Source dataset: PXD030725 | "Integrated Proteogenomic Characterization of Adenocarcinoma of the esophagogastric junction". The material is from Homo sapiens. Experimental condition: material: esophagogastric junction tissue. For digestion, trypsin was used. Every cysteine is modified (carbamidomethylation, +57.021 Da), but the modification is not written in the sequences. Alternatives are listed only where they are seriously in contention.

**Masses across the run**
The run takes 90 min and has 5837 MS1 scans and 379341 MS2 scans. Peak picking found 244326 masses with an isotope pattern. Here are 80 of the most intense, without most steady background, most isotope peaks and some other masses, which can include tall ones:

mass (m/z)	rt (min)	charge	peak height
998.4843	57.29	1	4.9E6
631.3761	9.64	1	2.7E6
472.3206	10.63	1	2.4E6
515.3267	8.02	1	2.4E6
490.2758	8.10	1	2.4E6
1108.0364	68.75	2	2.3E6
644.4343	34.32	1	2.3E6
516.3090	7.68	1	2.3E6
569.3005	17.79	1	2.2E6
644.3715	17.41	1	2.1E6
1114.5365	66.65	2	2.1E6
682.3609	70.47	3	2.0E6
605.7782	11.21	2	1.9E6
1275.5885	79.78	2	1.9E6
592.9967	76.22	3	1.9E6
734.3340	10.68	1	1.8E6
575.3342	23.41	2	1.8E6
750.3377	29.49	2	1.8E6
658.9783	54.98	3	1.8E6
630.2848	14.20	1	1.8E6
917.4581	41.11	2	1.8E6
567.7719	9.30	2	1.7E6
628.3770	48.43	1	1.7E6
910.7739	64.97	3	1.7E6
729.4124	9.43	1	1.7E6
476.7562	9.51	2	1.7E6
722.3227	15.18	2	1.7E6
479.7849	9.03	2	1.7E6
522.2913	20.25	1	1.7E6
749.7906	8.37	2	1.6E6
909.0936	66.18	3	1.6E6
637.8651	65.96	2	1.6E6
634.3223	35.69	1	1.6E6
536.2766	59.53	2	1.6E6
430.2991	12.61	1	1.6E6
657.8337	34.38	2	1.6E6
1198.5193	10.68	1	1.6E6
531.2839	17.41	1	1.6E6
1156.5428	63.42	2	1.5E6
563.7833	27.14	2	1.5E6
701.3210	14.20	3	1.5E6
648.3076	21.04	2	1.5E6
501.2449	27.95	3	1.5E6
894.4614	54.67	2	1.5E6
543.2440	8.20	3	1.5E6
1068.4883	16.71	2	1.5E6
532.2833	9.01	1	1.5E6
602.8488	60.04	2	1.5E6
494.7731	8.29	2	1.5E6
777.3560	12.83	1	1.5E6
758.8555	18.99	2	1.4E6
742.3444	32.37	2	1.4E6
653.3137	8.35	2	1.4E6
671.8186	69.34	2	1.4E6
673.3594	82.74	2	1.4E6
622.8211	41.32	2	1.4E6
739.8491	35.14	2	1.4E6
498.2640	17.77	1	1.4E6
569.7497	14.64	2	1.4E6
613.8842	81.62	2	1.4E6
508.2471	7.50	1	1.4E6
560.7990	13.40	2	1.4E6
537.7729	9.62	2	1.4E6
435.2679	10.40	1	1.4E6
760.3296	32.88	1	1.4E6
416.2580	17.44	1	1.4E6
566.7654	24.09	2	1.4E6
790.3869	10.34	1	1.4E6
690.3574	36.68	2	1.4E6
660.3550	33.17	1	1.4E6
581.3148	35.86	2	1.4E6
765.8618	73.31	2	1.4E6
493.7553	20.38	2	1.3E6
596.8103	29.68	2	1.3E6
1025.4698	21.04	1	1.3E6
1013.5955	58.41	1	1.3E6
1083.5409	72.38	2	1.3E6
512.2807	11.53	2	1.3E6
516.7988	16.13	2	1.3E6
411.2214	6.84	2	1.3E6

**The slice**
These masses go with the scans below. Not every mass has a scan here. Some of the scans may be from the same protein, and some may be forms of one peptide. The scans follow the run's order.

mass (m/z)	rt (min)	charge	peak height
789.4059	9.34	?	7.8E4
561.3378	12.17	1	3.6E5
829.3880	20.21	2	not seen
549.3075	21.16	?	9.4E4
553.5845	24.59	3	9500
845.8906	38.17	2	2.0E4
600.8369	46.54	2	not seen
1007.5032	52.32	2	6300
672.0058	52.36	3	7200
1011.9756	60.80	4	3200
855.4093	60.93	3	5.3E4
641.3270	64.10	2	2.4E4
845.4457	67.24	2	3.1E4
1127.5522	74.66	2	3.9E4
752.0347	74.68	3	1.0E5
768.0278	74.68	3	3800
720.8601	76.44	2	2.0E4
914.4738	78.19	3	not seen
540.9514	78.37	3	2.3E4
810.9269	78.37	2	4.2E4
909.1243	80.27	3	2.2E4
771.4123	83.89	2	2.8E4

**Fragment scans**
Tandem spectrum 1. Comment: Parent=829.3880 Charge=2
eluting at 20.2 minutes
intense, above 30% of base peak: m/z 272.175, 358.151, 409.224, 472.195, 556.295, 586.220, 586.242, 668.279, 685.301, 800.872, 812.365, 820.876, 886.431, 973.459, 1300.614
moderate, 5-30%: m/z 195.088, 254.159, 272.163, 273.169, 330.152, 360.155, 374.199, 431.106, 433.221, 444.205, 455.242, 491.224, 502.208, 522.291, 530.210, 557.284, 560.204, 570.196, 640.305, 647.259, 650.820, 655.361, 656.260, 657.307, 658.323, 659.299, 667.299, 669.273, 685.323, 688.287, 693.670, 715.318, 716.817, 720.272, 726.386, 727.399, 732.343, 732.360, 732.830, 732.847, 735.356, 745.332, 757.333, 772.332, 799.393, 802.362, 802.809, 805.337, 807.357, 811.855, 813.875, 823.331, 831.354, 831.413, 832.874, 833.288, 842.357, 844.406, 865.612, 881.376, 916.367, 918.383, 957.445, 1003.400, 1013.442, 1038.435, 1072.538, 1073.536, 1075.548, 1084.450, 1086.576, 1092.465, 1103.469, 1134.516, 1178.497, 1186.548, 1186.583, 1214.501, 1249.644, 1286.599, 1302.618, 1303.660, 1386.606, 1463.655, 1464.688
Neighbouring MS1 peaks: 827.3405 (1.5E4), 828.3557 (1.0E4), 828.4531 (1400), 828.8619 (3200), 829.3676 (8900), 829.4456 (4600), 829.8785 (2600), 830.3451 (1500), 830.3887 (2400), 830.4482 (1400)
Candidate sequences:
  GHYNNVSCAVFHPR [0.99]
Identified fragments:
272.175	y2
409.224	y3
556.295	y4
655.361	y5
886.431	y7
973.459	y8
1072.538	y9
1186.583	y10
1300.614	y11
650.820	y11(2+)
732.343	y12(2+)
800.872	y13(2+)
195.088	b2
358.151	b3
472.195	b4
586.242	b5
685.301	b6
772.332	b7
1003.400	b9
502.208	b9(2+)
1386.606	b12
254.159	y2-18
667.299	b6-18
668.279	b6-17
1084.450	b10-18
330.152	a3
657.307	a6
820.876	parent-17(2+)
491.224	int. YNNV
732.847	y12(2+) M+1
1073.536	y9 M+1

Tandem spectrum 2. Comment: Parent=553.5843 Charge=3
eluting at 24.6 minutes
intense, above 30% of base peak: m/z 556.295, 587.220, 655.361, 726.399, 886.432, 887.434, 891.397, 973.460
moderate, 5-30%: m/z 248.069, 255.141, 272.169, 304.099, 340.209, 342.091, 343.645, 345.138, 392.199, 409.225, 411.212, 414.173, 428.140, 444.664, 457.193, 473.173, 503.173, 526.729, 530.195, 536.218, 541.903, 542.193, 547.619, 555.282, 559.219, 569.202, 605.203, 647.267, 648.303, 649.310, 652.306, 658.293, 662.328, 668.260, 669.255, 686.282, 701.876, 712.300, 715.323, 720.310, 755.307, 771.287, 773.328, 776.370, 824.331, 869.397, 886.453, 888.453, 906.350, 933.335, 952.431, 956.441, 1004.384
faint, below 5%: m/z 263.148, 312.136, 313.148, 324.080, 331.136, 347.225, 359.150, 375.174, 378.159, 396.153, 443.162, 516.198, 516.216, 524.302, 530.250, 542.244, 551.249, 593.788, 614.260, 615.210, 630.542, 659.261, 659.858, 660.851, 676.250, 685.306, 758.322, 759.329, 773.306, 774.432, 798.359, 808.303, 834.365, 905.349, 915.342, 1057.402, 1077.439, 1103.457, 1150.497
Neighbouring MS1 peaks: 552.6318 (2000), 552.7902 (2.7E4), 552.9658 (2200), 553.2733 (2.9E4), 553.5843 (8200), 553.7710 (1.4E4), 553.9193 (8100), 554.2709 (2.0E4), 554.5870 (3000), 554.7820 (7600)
Relative to scan 1, the neutral mass is about 0.97 Da heavier. The peaks in common include that scan's y2, y3, y4, y5, y7 and y8. Moved by the same mass: scan 1's b4 to 473.173, b5 to 587.220, b6 to 686.282, b9 to 1004.384.
Candidate sequences:
  GHYN(deam)NVSCAVFHPR [0.95]
Identified fragments:
272.169	y2
409.225	y3
556.295	y4
655.361	y5
726.399	y6
886.432	y7
973.460	y8
593.788	y10(2+)
473.173	b4
587.220	b5
686.282	b6
343.645	b6(2+)
773.328	b7
933.335	b8
1004.384	b9
1103.457	b10
255.141	y2-17
392.199	y3-17
869.397	y7-17
956.441	y8-17
569.202	b5-18
669.255	b6-17
755.307	b7-18
378.159	b7-18(2+)
915.342	b8-18
559.219	a5
658.293	a6
905.349	a8
248.069	int. SC
530.195	int. HYN(deam)N
887.434	y7 M+1

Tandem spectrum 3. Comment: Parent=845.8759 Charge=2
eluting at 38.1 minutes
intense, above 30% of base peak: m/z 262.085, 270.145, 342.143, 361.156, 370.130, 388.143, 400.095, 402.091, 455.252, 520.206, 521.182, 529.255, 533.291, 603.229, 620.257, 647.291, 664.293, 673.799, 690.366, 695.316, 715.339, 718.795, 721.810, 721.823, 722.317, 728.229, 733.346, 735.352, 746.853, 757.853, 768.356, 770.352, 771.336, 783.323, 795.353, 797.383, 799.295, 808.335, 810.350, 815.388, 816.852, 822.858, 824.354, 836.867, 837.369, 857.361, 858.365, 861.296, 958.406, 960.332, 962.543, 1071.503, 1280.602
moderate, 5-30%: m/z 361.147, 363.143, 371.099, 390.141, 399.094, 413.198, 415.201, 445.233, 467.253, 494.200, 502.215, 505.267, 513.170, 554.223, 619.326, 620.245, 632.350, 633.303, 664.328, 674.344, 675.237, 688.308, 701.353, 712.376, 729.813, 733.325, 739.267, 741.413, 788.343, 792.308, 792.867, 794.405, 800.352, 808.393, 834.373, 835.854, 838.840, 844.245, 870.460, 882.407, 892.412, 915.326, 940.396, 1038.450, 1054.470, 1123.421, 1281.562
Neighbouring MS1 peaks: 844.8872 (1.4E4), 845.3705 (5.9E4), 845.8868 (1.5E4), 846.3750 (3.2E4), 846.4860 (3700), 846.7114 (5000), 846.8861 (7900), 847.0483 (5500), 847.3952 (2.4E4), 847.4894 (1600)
Candidate sequences:
  TCVCVLTGHNHYVM [0.99]
Identified fragments:
800.352	y6
857.361	y7
958.406	y8
1071.503	y9
715.339	y12(2+)
795.353	y13(2+)
262.085	b2
361.156	b3
521.182	b4
620.257	b5
733.346	b6
834.373	b7
721.823	b12(2+)
783.323	y6-17
940.396	y8-18
1054.470	y9-17
836.867	parent-18(2+)
837.369	parent-17(2+)

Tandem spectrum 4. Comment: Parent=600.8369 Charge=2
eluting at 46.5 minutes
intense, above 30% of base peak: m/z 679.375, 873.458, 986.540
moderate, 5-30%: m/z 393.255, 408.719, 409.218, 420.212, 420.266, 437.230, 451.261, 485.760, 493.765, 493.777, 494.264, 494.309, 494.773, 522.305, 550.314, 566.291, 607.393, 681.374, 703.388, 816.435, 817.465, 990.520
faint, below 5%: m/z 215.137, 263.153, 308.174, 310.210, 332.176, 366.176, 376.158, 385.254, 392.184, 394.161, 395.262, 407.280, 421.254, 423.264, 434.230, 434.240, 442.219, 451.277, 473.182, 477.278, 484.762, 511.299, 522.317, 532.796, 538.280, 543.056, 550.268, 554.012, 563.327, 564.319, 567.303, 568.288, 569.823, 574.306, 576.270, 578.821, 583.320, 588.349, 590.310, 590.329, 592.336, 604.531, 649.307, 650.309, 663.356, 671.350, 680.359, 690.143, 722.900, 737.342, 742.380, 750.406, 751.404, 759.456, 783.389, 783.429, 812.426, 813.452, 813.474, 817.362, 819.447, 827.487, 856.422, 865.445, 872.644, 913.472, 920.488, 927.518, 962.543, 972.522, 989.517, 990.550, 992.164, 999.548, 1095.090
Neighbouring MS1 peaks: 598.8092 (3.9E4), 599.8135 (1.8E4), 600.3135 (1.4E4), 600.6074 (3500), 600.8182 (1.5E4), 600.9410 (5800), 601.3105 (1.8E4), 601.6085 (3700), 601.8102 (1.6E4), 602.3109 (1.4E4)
Candidate sequences:
  TLLGHLDYIR [0.99]
Identified fragments:
451.261	y3
566.291	y4
679.375	y5
816.435	y6
408.719	y6(2+)
873.458	y7
437.230	y7(2+)
986.540	y8
493.777	y8(2+)
550.314	y9(2+)
215.137	b2
522.305	b5
750.406	b7
913.472	b8
434.240	y3-17
856.422	y7-17
484.762	y8-18(2+)
310.210	b3-18
494.309	a5
366.176	int. HLD
421.254	int. LLGH

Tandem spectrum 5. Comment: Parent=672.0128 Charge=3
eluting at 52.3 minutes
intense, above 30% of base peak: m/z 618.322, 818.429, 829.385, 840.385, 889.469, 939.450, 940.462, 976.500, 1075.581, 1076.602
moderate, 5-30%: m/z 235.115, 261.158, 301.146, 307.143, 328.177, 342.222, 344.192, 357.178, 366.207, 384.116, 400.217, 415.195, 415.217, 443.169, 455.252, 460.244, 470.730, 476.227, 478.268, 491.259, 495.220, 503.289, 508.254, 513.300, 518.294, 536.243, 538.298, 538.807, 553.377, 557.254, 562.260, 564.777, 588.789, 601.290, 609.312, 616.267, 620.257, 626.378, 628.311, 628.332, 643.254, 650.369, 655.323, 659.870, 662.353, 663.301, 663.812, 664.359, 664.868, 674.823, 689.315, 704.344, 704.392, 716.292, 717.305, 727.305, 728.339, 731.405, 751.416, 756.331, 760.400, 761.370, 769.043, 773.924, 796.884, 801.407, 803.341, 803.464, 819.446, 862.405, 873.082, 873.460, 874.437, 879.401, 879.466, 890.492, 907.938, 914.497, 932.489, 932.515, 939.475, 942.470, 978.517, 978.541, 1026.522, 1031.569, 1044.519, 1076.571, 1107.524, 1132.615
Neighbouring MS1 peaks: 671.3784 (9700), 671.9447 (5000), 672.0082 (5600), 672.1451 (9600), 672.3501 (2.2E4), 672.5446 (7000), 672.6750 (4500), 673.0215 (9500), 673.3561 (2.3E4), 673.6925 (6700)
Candidate sequences:
  FHPTEDLVVSASLDQTVR [0.99]
Identified fragments:
503.289	y4
618.322	y5
731.405	y6
366.207	y6(2+)
818.429	y7
889.469	y8
976.500	y9
1075.581	y10
538.298	y10(2+)
727.305	b6
840.385	b7
939.450	b8
601.290	y5-17
301.146	y5-17(2+)
801.407	y7-17
862.405	b16-17(2+)
357.178	int. LDQ

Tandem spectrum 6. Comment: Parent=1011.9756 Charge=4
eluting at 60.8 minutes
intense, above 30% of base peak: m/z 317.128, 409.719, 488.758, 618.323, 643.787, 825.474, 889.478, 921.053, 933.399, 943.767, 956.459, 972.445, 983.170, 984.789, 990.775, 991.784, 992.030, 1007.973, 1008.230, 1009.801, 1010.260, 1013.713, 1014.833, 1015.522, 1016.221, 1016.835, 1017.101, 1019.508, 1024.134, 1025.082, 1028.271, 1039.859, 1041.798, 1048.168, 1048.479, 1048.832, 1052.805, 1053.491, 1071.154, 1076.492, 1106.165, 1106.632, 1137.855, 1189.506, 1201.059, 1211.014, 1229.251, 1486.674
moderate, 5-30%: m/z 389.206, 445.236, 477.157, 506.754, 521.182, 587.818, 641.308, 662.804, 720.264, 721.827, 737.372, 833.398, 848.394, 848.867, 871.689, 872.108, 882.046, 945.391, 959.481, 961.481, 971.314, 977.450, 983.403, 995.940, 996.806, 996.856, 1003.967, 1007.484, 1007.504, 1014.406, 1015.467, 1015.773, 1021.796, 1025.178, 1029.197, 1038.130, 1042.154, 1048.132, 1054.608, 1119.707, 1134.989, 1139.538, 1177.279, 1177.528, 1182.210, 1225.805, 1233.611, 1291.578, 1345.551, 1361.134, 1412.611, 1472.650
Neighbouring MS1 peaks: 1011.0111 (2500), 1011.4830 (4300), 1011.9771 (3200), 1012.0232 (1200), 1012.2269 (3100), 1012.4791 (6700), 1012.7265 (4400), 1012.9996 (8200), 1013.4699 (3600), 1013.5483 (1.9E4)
Candidate sequences:
  TCVCVLTGHNHYVMCAQFHPTEDLVVSASLDQTVR [0.90]
Identified fragments:
618.323	y5
409.719	y7(2+)
889.478	y8
445.236	y8(2+)
488.758	y9(2+)
587.818	y11(2+)
1007.504	y18(2+)
1071.154	y28(3+)
521.182	b4
721.827	b12(2+)
990.775	b25(3+)
1052.805	b27(3+)
1076.492	b28(3+)
959.481	y9-17
1007.484	parent-18(4+)

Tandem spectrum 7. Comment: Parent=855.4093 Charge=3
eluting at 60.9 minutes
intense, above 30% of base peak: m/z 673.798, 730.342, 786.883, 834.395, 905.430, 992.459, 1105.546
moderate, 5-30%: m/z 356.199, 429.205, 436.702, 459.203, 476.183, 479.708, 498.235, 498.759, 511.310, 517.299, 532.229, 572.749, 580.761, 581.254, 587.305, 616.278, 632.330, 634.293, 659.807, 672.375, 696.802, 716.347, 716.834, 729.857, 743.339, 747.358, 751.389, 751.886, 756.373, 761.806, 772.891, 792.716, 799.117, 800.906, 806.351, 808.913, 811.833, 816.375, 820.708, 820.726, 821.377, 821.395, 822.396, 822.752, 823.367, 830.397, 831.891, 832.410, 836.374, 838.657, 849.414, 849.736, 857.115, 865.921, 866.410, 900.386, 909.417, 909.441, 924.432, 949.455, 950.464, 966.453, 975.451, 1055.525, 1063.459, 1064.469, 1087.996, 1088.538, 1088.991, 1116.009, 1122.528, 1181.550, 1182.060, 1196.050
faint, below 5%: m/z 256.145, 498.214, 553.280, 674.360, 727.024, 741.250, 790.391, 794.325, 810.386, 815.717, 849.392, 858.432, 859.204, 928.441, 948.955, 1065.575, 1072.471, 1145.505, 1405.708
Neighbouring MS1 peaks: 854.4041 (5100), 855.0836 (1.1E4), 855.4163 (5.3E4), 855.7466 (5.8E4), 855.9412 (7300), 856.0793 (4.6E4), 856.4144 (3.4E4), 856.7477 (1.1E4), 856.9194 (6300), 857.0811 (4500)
Candidate sequences:
  TTFFHHEYPWILSASDDQTIR [0.99]
Identified fragments:
517.299	y4
632.330	y5
747.358	y6
834.395	y7
905.430	y8
992.459	y9
1105.546	y10
553.280	y10(2+)
751.389	y13(2+)
1181.550	y19(2+)
634.293	b5
900.386	b7
1063.459	b8
532.229	b8(2+)
580.761	b9(2+)
673.798	b10(2+)
730.342	b11(2+)
786.883	b12(2+)
830.397	b13(2+)
865.921	b14(2+)
909.441	b15(2+)
816.375	y7-18
975.451	y9-17
1088.538	y10-17
616.278	b5-18
821.395	b13-18(2+)
849.414	parent-18(3+)
849.736	parent-17(3+)
751.886	y13(2+) M+1
1064.469	b8 M+1
1182.060	y19(2+) M+1

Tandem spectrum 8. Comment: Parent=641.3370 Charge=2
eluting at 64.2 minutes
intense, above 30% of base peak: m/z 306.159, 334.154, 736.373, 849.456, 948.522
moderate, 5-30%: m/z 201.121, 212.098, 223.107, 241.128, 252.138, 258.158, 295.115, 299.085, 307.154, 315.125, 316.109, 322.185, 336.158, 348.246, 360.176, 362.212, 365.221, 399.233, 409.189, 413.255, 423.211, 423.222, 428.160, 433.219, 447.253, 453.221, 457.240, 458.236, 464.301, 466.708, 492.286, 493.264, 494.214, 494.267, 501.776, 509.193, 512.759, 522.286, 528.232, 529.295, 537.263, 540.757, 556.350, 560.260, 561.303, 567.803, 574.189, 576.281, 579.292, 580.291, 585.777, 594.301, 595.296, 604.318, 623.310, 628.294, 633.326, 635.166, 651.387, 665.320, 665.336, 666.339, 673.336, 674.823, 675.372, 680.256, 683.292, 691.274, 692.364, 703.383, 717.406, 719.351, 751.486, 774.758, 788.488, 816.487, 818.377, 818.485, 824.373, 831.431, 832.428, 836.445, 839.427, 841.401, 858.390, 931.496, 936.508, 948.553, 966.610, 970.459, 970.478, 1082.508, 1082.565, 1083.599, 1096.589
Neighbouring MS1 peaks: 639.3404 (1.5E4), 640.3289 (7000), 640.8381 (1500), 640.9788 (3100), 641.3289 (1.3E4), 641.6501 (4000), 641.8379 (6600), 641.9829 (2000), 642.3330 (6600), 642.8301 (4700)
Candidate sequences:
  FWVLAAHPNLN [0.99]
Identified fragments:
457.240	y4
594.301	y5
665.336	y6
736.373	y7
849.456	y8
948.522	y9
567.803	y10(2+)
334.154	b2
433.219	b3
719.351	y7-17
360.176	y7-17(2+)
832.428	y8-17
931.496	y9-17
306.159	a2

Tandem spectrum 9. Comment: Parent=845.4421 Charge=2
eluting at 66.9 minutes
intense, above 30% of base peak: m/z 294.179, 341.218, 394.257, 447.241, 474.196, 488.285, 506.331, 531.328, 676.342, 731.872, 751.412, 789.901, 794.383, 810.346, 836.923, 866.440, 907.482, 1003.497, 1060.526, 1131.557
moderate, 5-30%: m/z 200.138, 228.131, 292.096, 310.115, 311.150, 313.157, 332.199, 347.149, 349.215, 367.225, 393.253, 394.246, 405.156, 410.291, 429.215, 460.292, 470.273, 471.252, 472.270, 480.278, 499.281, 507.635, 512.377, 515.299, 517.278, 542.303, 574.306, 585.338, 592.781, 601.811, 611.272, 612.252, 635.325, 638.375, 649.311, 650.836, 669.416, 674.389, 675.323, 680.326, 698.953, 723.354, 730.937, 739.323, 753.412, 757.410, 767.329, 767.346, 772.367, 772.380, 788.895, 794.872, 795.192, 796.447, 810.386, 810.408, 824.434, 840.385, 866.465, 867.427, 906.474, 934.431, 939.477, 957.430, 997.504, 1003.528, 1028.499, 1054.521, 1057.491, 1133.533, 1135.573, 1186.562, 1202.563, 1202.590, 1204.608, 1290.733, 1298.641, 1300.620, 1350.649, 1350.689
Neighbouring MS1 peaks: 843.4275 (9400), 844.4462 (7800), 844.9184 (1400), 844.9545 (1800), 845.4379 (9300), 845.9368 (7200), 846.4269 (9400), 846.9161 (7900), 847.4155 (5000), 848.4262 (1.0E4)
Candidate sequences:
  LNLFAAGHDGGMIVFK [0.99]
Identified fragments:
294.179	y2
393.253	y3
506.331	y4
751.412	y7
866.440	y8
1003.497	y9
1060.526	y10
1131.557	y11
1202.590	y12
601.811	y12(2+)
675.323	y13(2+)
731.872	y14(2+)
788.895	y15(2+)
228.131	b2
341.218	b3
488.285	b4
824.434	b8
939.477	b9
592.781	b12(2+)
649.311	b13(2+)
772.380	b15(2+)
723.354	y14-17(2+)
470.273	b4-18
471.252	b4-17
542.303	b5-17
200.138	a2
460.292	a4
836.923	parent-17(2+)
310.115	int. GHD

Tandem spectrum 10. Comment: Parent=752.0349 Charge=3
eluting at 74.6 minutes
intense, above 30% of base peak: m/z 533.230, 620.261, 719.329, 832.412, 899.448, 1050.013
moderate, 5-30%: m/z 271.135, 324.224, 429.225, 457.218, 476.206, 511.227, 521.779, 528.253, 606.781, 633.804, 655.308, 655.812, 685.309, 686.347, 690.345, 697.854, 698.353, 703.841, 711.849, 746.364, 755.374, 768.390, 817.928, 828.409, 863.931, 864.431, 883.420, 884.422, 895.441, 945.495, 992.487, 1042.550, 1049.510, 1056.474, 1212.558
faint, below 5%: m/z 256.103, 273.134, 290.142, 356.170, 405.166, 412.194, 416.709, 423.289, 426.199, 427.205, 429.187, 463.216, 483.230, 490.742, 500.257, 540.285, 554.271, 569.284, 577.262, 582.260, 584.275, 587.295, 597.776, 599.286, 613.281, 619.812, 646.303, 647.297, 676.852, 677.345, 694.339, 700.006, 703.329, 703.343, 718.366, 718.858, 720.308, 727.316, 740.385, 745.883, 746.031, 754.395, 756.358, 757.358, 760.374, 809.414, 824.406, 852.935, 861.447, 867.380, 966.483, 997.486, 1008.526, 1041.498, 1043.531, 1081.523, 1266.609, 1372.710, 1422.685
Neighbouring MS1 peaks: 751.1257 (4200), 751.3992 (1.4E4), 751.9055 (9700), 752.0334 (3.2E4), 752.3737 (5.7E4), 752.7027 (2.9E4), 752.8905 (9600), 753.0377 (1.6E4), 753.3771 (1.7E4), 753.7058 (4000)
Candidate sequences:
  GVNWAAFHPTMPLIVSGADDR [0.99]
Identified fragments:
290.142	y2
405.166	y3
476.206	y4
533.230	y5
620.261	y6
719.329	y7
832.412	y8
416.709	y8(2+)
945.495	y9
1042.550	y10
521.779	y10(2+)
587.295	y11(2+)
686.347	y13(2+)
828.409	y15(2+)
863.931	y16(2+)
899.448	y17(2+)
992.487	y18(2+)
1049.510	y19(2+)
700.006	y19(3+)
271.135	b3
457.218	b4
528.253	b5
599.286	b6
746.364	b7
883.420	b8
490.742	b9(2+)
1081.523	b10
1212.558	b11
606.781	b11(2+)
655.308	b12(2+)
1422.685	b13
711.849	b13(2+)
768.390	b14(2+)
817.928	b15(2+)
861.447	b16(2+)
677.345	y13-18(2+)
511.227	b5-17
582.260	b6-17
597.776	b11-18(2+)
646.303	b12-18(2+)
703.343	b13-17(2+)
809.414	b15-17(2+)
852.935	b16-17(2+)
429.225	a4
500.257	a5
718.366	a7
746.031	parent-18(3+)
324.224	int. PLI
356.170	int. AFH
427.205	int. AAFH
483.230	int. FHPT
540.285	int. PTMPL
655.812	b12(2+) M+1
864.431	y16(2+) M+1
1050.013	y19(2+) M+1

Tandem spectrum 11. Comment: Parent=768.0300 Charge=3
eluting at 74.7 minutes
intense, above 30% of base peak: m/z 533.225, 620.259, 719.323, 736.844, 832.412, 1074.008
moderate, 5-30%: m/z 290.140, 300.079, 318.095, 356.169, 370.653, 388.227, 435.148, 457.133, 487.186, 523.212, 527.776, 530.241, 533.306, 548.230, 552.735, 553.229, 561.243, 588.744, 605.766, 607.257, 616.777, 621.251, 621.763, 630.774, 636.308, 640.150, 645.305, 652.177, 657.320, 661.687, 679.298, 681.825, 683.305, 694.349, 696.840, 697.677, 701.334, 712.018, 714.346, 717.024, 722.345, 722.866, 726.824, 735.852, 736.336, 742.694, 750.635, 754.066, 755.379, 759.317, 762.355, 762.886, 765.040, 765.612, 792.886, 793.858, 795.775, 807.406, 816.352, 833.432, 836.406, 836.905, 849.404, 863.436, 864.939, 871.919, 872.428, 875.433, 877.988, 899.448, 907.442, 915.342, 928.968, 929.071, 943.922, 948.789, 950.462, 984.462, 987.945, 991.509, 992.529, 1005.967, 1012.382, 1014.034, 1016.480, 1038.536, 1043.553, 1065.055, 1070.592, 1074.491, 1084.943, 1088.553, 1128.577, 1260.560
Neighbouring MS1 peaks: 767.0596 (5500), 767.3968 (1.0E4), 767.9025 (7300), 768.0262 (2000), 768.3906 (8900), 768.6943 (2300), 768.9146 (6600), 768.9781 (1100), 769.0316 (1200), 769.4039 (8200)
Relative to scan 10, this peptide measures about 47.99 Da heavier. The peaks in common include that scan's y2, y5, y6, y7 and y8. Moved by the same mass, divided by the ion's charge: scan 10's b11 to 1260.560, b11(2+) to 630.774, b12(2+) to 679.298, b13(2+) to 735.852, y18(2+) to 1016.480.
Candidate sequences:
  GVNW(diox)AAFHPTM(ox)PLIVSGADDR [0.85]
  none of these [0.15]
Identified fragments:
290.140	y2
533.225	y5
620.259	y6
719.323	y7
832.412	y8
694.349	y13(2+)
762.886	y14(2+)
836.406	y15(2+)
871.919	y16(2+)
907.442	y17(2+)
1016.480	y18(2+)
1260.560	b11
630.774	b11(2+)
679.298	b12(2+)
735.852	b13(2+)
701.334	y7-18
621.763	b11-18(2+)
726.824	b13-18(2+)
762.355	parent-17(3+)
356.169	int. AFH

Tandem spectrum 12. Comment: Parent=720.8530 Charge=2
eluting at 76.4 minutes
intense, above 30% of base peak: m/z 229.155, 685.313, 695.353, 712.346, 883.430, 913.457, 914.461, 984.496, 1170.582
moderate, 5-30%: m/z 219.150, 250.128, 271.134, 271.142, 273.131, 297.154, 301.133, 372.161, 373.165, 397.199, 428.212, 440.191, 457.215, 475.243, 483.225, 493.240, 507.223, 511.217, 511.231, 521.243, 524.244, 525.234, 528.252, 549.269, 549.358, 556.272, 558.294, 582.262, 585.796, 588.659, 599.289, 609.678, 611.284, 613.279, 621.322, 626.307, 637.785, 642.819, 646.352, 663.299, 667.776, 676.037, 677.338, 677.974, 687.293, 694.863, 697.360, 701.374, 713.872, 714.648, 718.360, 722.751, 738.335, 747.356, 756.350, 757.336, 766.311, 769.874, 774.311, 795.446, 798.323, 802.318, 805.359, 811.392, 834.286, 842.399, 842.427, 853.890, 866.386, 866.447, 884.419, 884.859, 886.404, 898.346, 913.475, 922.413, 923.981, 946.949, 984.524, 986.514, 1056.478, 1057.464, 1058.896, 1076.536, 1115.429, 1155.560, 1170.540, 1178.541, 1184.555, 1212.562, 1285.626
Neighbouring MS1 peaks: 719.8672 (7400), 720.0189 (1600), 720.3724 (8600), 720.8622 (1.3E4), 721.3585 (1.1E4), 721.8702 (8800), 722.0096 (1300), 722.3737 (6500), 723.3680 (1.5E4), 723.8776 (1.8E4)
Compared with scan 10, the neutral mass is about 813.39 Da lighter. Shared peaks include scan 10's b3, b4, b5, b6, b8 and b11. Shifted by that mass, divided by the ion's charge: scan 10's y10 to 229.155 (y2 here), y18(2+) to 585.796 (y10(2+) here), y19(2+) to 642.819 (y11(2+) here).
Candidate sequences:
  GVNWAAFHPTMPL [0.99]
Identified fragments:
229.155	y2
558.294	y5
695.353	y6
842.427	y7
913.457	y8
984.496	y9
1170.582	y10
585.796	y10(2+)
642.819	y11(2+)
271.142	b3
457.215	b4
528.252	b5
599.289	b6
883.430	b8
1212.562	b11
677.338	y6-18
440.191	b4-17
511.231	b5-17
582.262	b6-17
866.386	b8-17
712.346	parent-17(2+)

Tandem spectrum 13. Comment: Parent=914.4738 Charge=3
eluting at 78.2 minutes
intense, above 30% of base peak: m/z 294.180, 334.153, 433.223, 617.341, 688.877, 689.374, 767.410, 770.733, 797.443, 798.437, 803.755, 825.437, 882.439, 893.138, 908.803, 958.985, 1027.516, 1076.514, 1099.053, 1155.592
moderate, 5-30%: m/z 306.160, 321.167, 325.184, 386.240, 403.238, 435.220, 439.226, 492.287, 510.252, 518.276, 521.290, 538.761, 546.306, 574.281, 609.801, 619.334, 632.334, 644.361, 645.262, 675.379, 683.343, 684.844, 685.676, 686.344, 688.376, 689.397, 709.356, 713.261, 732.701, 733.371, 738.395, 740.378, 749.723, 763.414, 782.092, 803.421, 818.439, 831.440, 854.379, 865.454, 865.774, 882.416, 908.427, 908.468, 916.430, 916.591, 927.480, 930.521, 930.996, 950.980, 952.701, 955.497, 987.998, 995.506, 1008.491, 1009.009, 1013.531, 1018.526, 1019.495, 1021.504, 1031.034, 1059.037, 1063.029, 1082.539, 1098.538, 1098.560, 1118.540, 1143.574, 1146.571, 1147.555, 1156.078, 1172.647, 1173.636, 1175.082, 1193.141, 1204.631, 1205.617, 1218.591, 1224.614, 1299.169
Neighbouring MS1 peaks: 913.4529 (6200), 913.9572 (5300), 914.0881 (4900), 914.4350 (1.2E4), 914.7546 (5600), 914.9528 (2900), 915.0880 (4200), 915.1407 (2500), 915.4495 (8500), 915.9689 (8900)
Relative to scan 9, the neutral mass is about 1051.53 Da heavier. The peaks in common include that scan's y2. Shifted by that mass, divided by the ion's charge: scan 9's b12(2+) to 1118.540 (b21(2+) here), b13(2+) to 1175.082 (b22(2+) here).
Candidate sequences:
  FWVLAAHPNLNLFAAGHDGGM(ox)IVFK [0.99]
Identified fragments:
294.180	y2
767.410	y7
882.439	y8
1019.495	y9
510.252	y9(2+)
1076.514	y10
538.761	y10(2+)
1147.555	y11
574.281	y11(2+)
1218.591	y12
609.801	y12(2+)
958.985	y18(2+)
1027.516	y19(2+)
1063.029	y20(2+)
1098.560	y21(2+)
1204.631	y23(2+)
803.421	y23(3+)
334.153	b2
433.223	b3
546.306	b4
617.341	b5
688.376	b6
825.437	b7
632.334	b11(2+)
688.877	b12(2+)
987.998	b18(2+)
1118.540	b21(2+)
1175.082	b22(2+)
1224.614	b23(2+)
818.439	y8-64
955.497	y9-64
1031.034	y20-64(2+)
1146.571	y22-17(2+)
1018.526	b9-18
306.160	a2
797.443	a7
893.138	parent-64(3+)
908.468	parent-18(3+)
908.803	parent-17(3+)
325.184	int. PNL
439.226	int. PNLN
689.374	b12(2+) M+1
803.755	y23(3+) M+1
1099.053	y21(2+) M+1

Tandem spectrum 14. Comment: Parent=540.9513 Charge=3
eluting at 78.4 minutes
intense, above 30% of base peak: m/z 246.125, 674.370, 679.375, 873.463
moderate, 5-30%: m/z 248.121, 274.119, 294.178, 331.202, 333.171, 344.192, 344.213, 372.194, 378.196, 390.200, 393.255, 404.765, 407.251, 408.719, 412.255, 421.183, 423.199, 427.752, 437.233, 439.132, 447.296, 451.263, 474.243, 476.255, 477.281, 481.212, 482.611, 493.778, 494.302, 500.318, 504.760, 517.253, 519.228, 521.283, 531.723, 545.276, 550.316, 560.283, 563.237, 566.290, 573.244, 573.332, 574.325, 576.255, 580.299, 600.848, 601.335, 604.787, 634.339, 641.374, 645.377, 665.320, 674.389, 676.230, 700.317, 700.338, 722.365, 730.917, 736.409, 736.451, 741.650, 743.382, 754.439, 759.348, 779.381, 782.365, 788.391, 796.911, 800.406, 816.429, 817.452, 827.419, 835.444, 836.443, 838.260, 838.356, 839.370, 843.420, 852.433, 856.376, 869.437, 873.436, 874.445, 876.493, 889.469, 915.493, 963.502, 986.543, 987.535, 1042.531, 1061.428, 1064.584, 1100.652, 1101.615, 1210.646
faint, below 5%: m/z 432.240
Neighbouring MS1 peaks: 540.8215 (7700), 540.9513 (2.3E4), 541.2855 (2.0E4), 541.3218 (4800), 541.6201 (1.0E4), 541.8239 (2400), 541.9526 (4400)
Against scan 4, this peptide measures about 420.17 Da heavier. Recurring here: that scan's y5, y6, y6(2+), y7, y7(2+), y8, y8(2+) and y9(2+).
Candidate sequences:
  CLFTLLGHLDYIR [0.99]
Identified fragments:
451.263	y3
566.290	y4
679.375	y5
816.429	y6
408.719	y6(2+)
873.463	y7
437.233	y7(2+)
986.543	y8
493.778	y8(2+)
550.316	y9(2+)
600.848	y10(2+)
674.370	y11(2+)
730.917	y12(2+)
274.119	b2
421.183	b3
246.125	a2
423.199	int. GHLD

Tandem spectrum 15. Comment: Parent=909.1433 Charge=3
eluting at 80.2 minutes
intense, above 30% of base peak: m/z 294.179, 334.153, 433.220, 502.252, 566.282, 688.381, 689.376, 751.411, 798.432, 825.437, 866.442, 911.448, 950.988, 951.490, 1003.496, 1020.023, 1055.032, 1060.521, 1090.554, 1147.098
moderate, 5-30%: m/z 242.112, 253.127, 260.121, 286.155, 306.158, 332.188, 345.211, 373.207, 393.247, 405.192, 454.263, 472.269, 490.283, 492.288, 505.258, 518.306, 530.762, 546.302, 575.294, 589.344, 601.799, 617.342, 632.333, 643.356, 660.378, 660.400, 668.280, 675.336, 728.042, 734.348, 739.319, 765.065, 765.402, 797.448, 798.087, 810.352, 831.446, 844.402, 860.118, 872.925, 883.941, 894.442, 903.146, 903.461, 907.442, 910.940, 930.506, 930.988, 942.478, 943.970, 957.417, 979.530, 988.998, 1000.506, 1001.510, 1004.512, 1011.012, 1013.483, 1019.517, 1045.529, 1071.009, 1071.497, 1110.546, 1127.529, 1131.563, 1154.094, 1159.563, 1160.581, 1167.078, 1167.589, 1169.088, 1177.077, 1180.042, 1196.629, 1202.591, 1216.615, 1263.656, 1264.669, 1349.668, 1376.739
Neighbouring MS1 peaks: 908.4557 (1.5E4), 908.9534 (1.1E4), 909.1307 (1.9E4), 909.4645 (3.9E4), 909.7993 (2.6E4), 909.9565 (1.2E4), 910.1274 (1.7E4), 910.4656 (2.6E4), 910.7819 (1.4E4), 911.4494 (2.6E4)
Compared with scan 13, the neutral mass is about 15.99 Da lighter. Recurring here: that scan's b2, b3, b4, b5, b6, b7, b11(2+) and y2. Shifted by that mass, divided by the ion's charge: that scan's b21(2+) to 1110.546, b22(2+) to 1167.078, b23(2+) to 1216.615, y7 to 751.411, y8 to 866.442.
Candidate sequences:
  FWVLAAHPNLNLFAAGHDGGMIVFK [0.99]
Identified fragments:
294.179	y2
393.247	y3
751.411	y7
866.442	y8
1003.496	y9
502.252	y9(2+)
1060.521	y10
530.762	y10(2+)
1131.563	y11
566.282	y11(2+)
1202.591	y12
601.799	y12(2+)
1349.668	y13
675.336	y13(2+)
950.988	y18(2+)
1019.517	y19(2+)
1055.032	y20(2+)
1090.554	y21(2+)
1147.098	y22(2+)
765.065	y22(3+)
1196.629	y23(2+)
798.087	y23(3+)
860.118	y24(3+)
334.153	b2
433.220	b3
546.302	b4
617.342	b5
688.381	b6
825.437	b7
1263.656	b11
632.333	b11(2+)
1376.739	b12
1110.546	b21(2+)
1167.078	b22(2+)
1216.615	b23(2+)
942.478	y18-17(2+)
1011.012	y19-17(2+)
306.158	a2
589.344	a5
797.448	a7
903.461	parent-17(3+)
286.155	int. WV
765.402	y22(3+) M+1
951.490	y18(2+) M+1
1020.023	y19(2+) M+1
1167.589	b22(2+) M+1

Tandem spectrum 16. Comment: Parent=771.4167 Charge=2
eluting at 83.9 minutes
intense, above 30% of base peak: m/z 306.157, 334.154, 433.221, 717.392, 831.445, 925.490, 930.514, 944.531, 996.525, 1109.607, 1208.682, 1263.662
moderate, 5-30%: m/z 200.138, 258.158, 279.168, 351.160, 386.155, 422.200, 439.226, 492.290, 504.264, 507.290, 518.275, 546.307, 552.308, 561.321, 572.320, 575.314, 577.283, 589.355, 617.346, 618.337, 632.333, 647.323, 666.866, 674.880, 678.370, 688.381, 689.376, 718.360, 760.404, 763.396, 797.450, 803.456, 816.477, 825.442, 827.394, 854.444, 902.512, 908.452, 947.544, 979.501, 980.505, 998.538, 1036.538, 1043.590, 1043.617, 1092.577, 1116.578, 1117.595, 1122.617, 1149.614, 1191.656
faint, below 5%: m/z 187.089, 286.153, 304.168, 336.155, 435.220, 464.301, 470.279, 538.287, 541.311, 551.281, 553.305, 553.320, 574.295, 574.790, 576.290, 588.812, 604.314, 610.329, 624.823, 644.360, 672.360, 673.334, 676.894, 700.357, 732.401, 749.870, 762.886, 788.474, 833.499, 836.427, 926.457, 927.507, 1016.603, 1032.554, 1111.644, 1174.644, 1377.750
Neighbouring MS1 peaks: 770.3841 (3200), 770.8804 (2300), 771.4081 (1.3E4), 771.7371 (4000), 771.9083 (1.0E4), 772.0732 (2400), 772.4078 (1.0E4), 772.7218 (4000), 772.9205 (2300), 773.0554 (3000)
Compared with scan 8, this peptide measures about 260.16 Da heavier. Shared peaks include that scan's b2 and b3. Shifted by that mass: scan 8's y4 to 717.392 (y6 here), y5 to 854.444 (y7 here), y6 to 925.490 (y8 here), y7 to 996.525 (y9 here), y8 to 1109.607 (y10 here).
Candidate sequences:
  FWVLAAHPNLNLF [0.99]
Identified fragments:
279.168	y2
717.392	y6
854.444	y7
925.490	y8
996.525	y9
1109.607	y10
1208.682	y11
334.154	b2
433.221	b3
546.307	b4
617.346	b5
688.381	b6
825.442	b7
1036.538	b9
1149.614	b10
575.314	b10(2+)
1263.662	b11
632.333	b11(2+)
700.357	y6-17
908.452	y8-17
979.501	y9-17
1092.577	y10-17
1191.656	y11-17
689.376	y12-17(2+)
306.157	a2
797.450	a7
258.158	int. WV-28
286.153	int. WV
470.279	int. WVLA

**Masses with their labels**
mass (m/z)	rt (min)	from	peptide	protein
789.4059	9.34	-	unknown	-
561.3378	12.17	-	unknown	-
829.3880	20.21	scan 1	GHYNNVSCAVFHPR	COPA
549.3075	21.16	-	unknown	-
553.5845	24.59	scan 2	GHYN(deam)NVSCAVFHPR	COPA
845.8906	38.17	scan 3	TCVCVLTGHNHYVM	COPA
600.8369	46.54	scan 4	TLLGHLDYIR	COPA
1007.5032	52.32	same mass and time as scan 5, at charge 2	FHPTEDLVVSASLDQTVR	COPA
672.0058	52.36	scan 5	FHPTEDLVVSASLDQTVR	COPA
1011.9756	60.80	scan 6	TCVCVLTGHNHYVMCAQFHPTEDLVVSASLDQTVR	COPA
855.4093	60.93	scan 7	TTFFHHEYPWILSASDDQTIR	COPA
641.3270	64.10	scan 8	FWVLAAHPNLN	COPA
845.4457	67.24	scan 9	LNLFAAGHDGGMIVFK	COPA
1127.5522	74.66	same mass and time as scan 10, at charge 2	GVNWAAFHPTMPLIVSGADDR	COPA
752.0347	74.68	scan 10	GVNWAAFHPTMPLIVSGADDR	COPA
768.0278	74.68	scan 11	GVNW(diox)AAFHPTM(ox)PLIVSGADDR	COPA
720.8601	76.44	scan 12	GVNWAAFHPTMPL	COPA
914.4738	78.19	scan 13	FWVLAAHPNLNLFAAGHDGGM(ox)IVFK	COPA
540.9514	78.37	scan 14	CLFTLLGHLDYIR	COPA
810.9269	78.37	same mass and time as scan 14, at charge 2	CLFTLLGHLDYIR	COPA
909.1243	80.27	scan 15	FWVLAAHPNLNLFAAGHDGGMIVFK	COPA
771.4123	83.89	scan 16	FWVLAAHPNLNLF	COPA

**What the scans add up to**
- Scans 1, 2, 3, 4, 5, 6, 7, 8, 9, 10, 11, 12, 13, 14, 15 and 16: 13 peptides of Coatomer subunit alpha (COPA, P53621). These scans cover residues 85-118, 126-160, 207-227, 247-260 and 294-318 of its 1224 residues.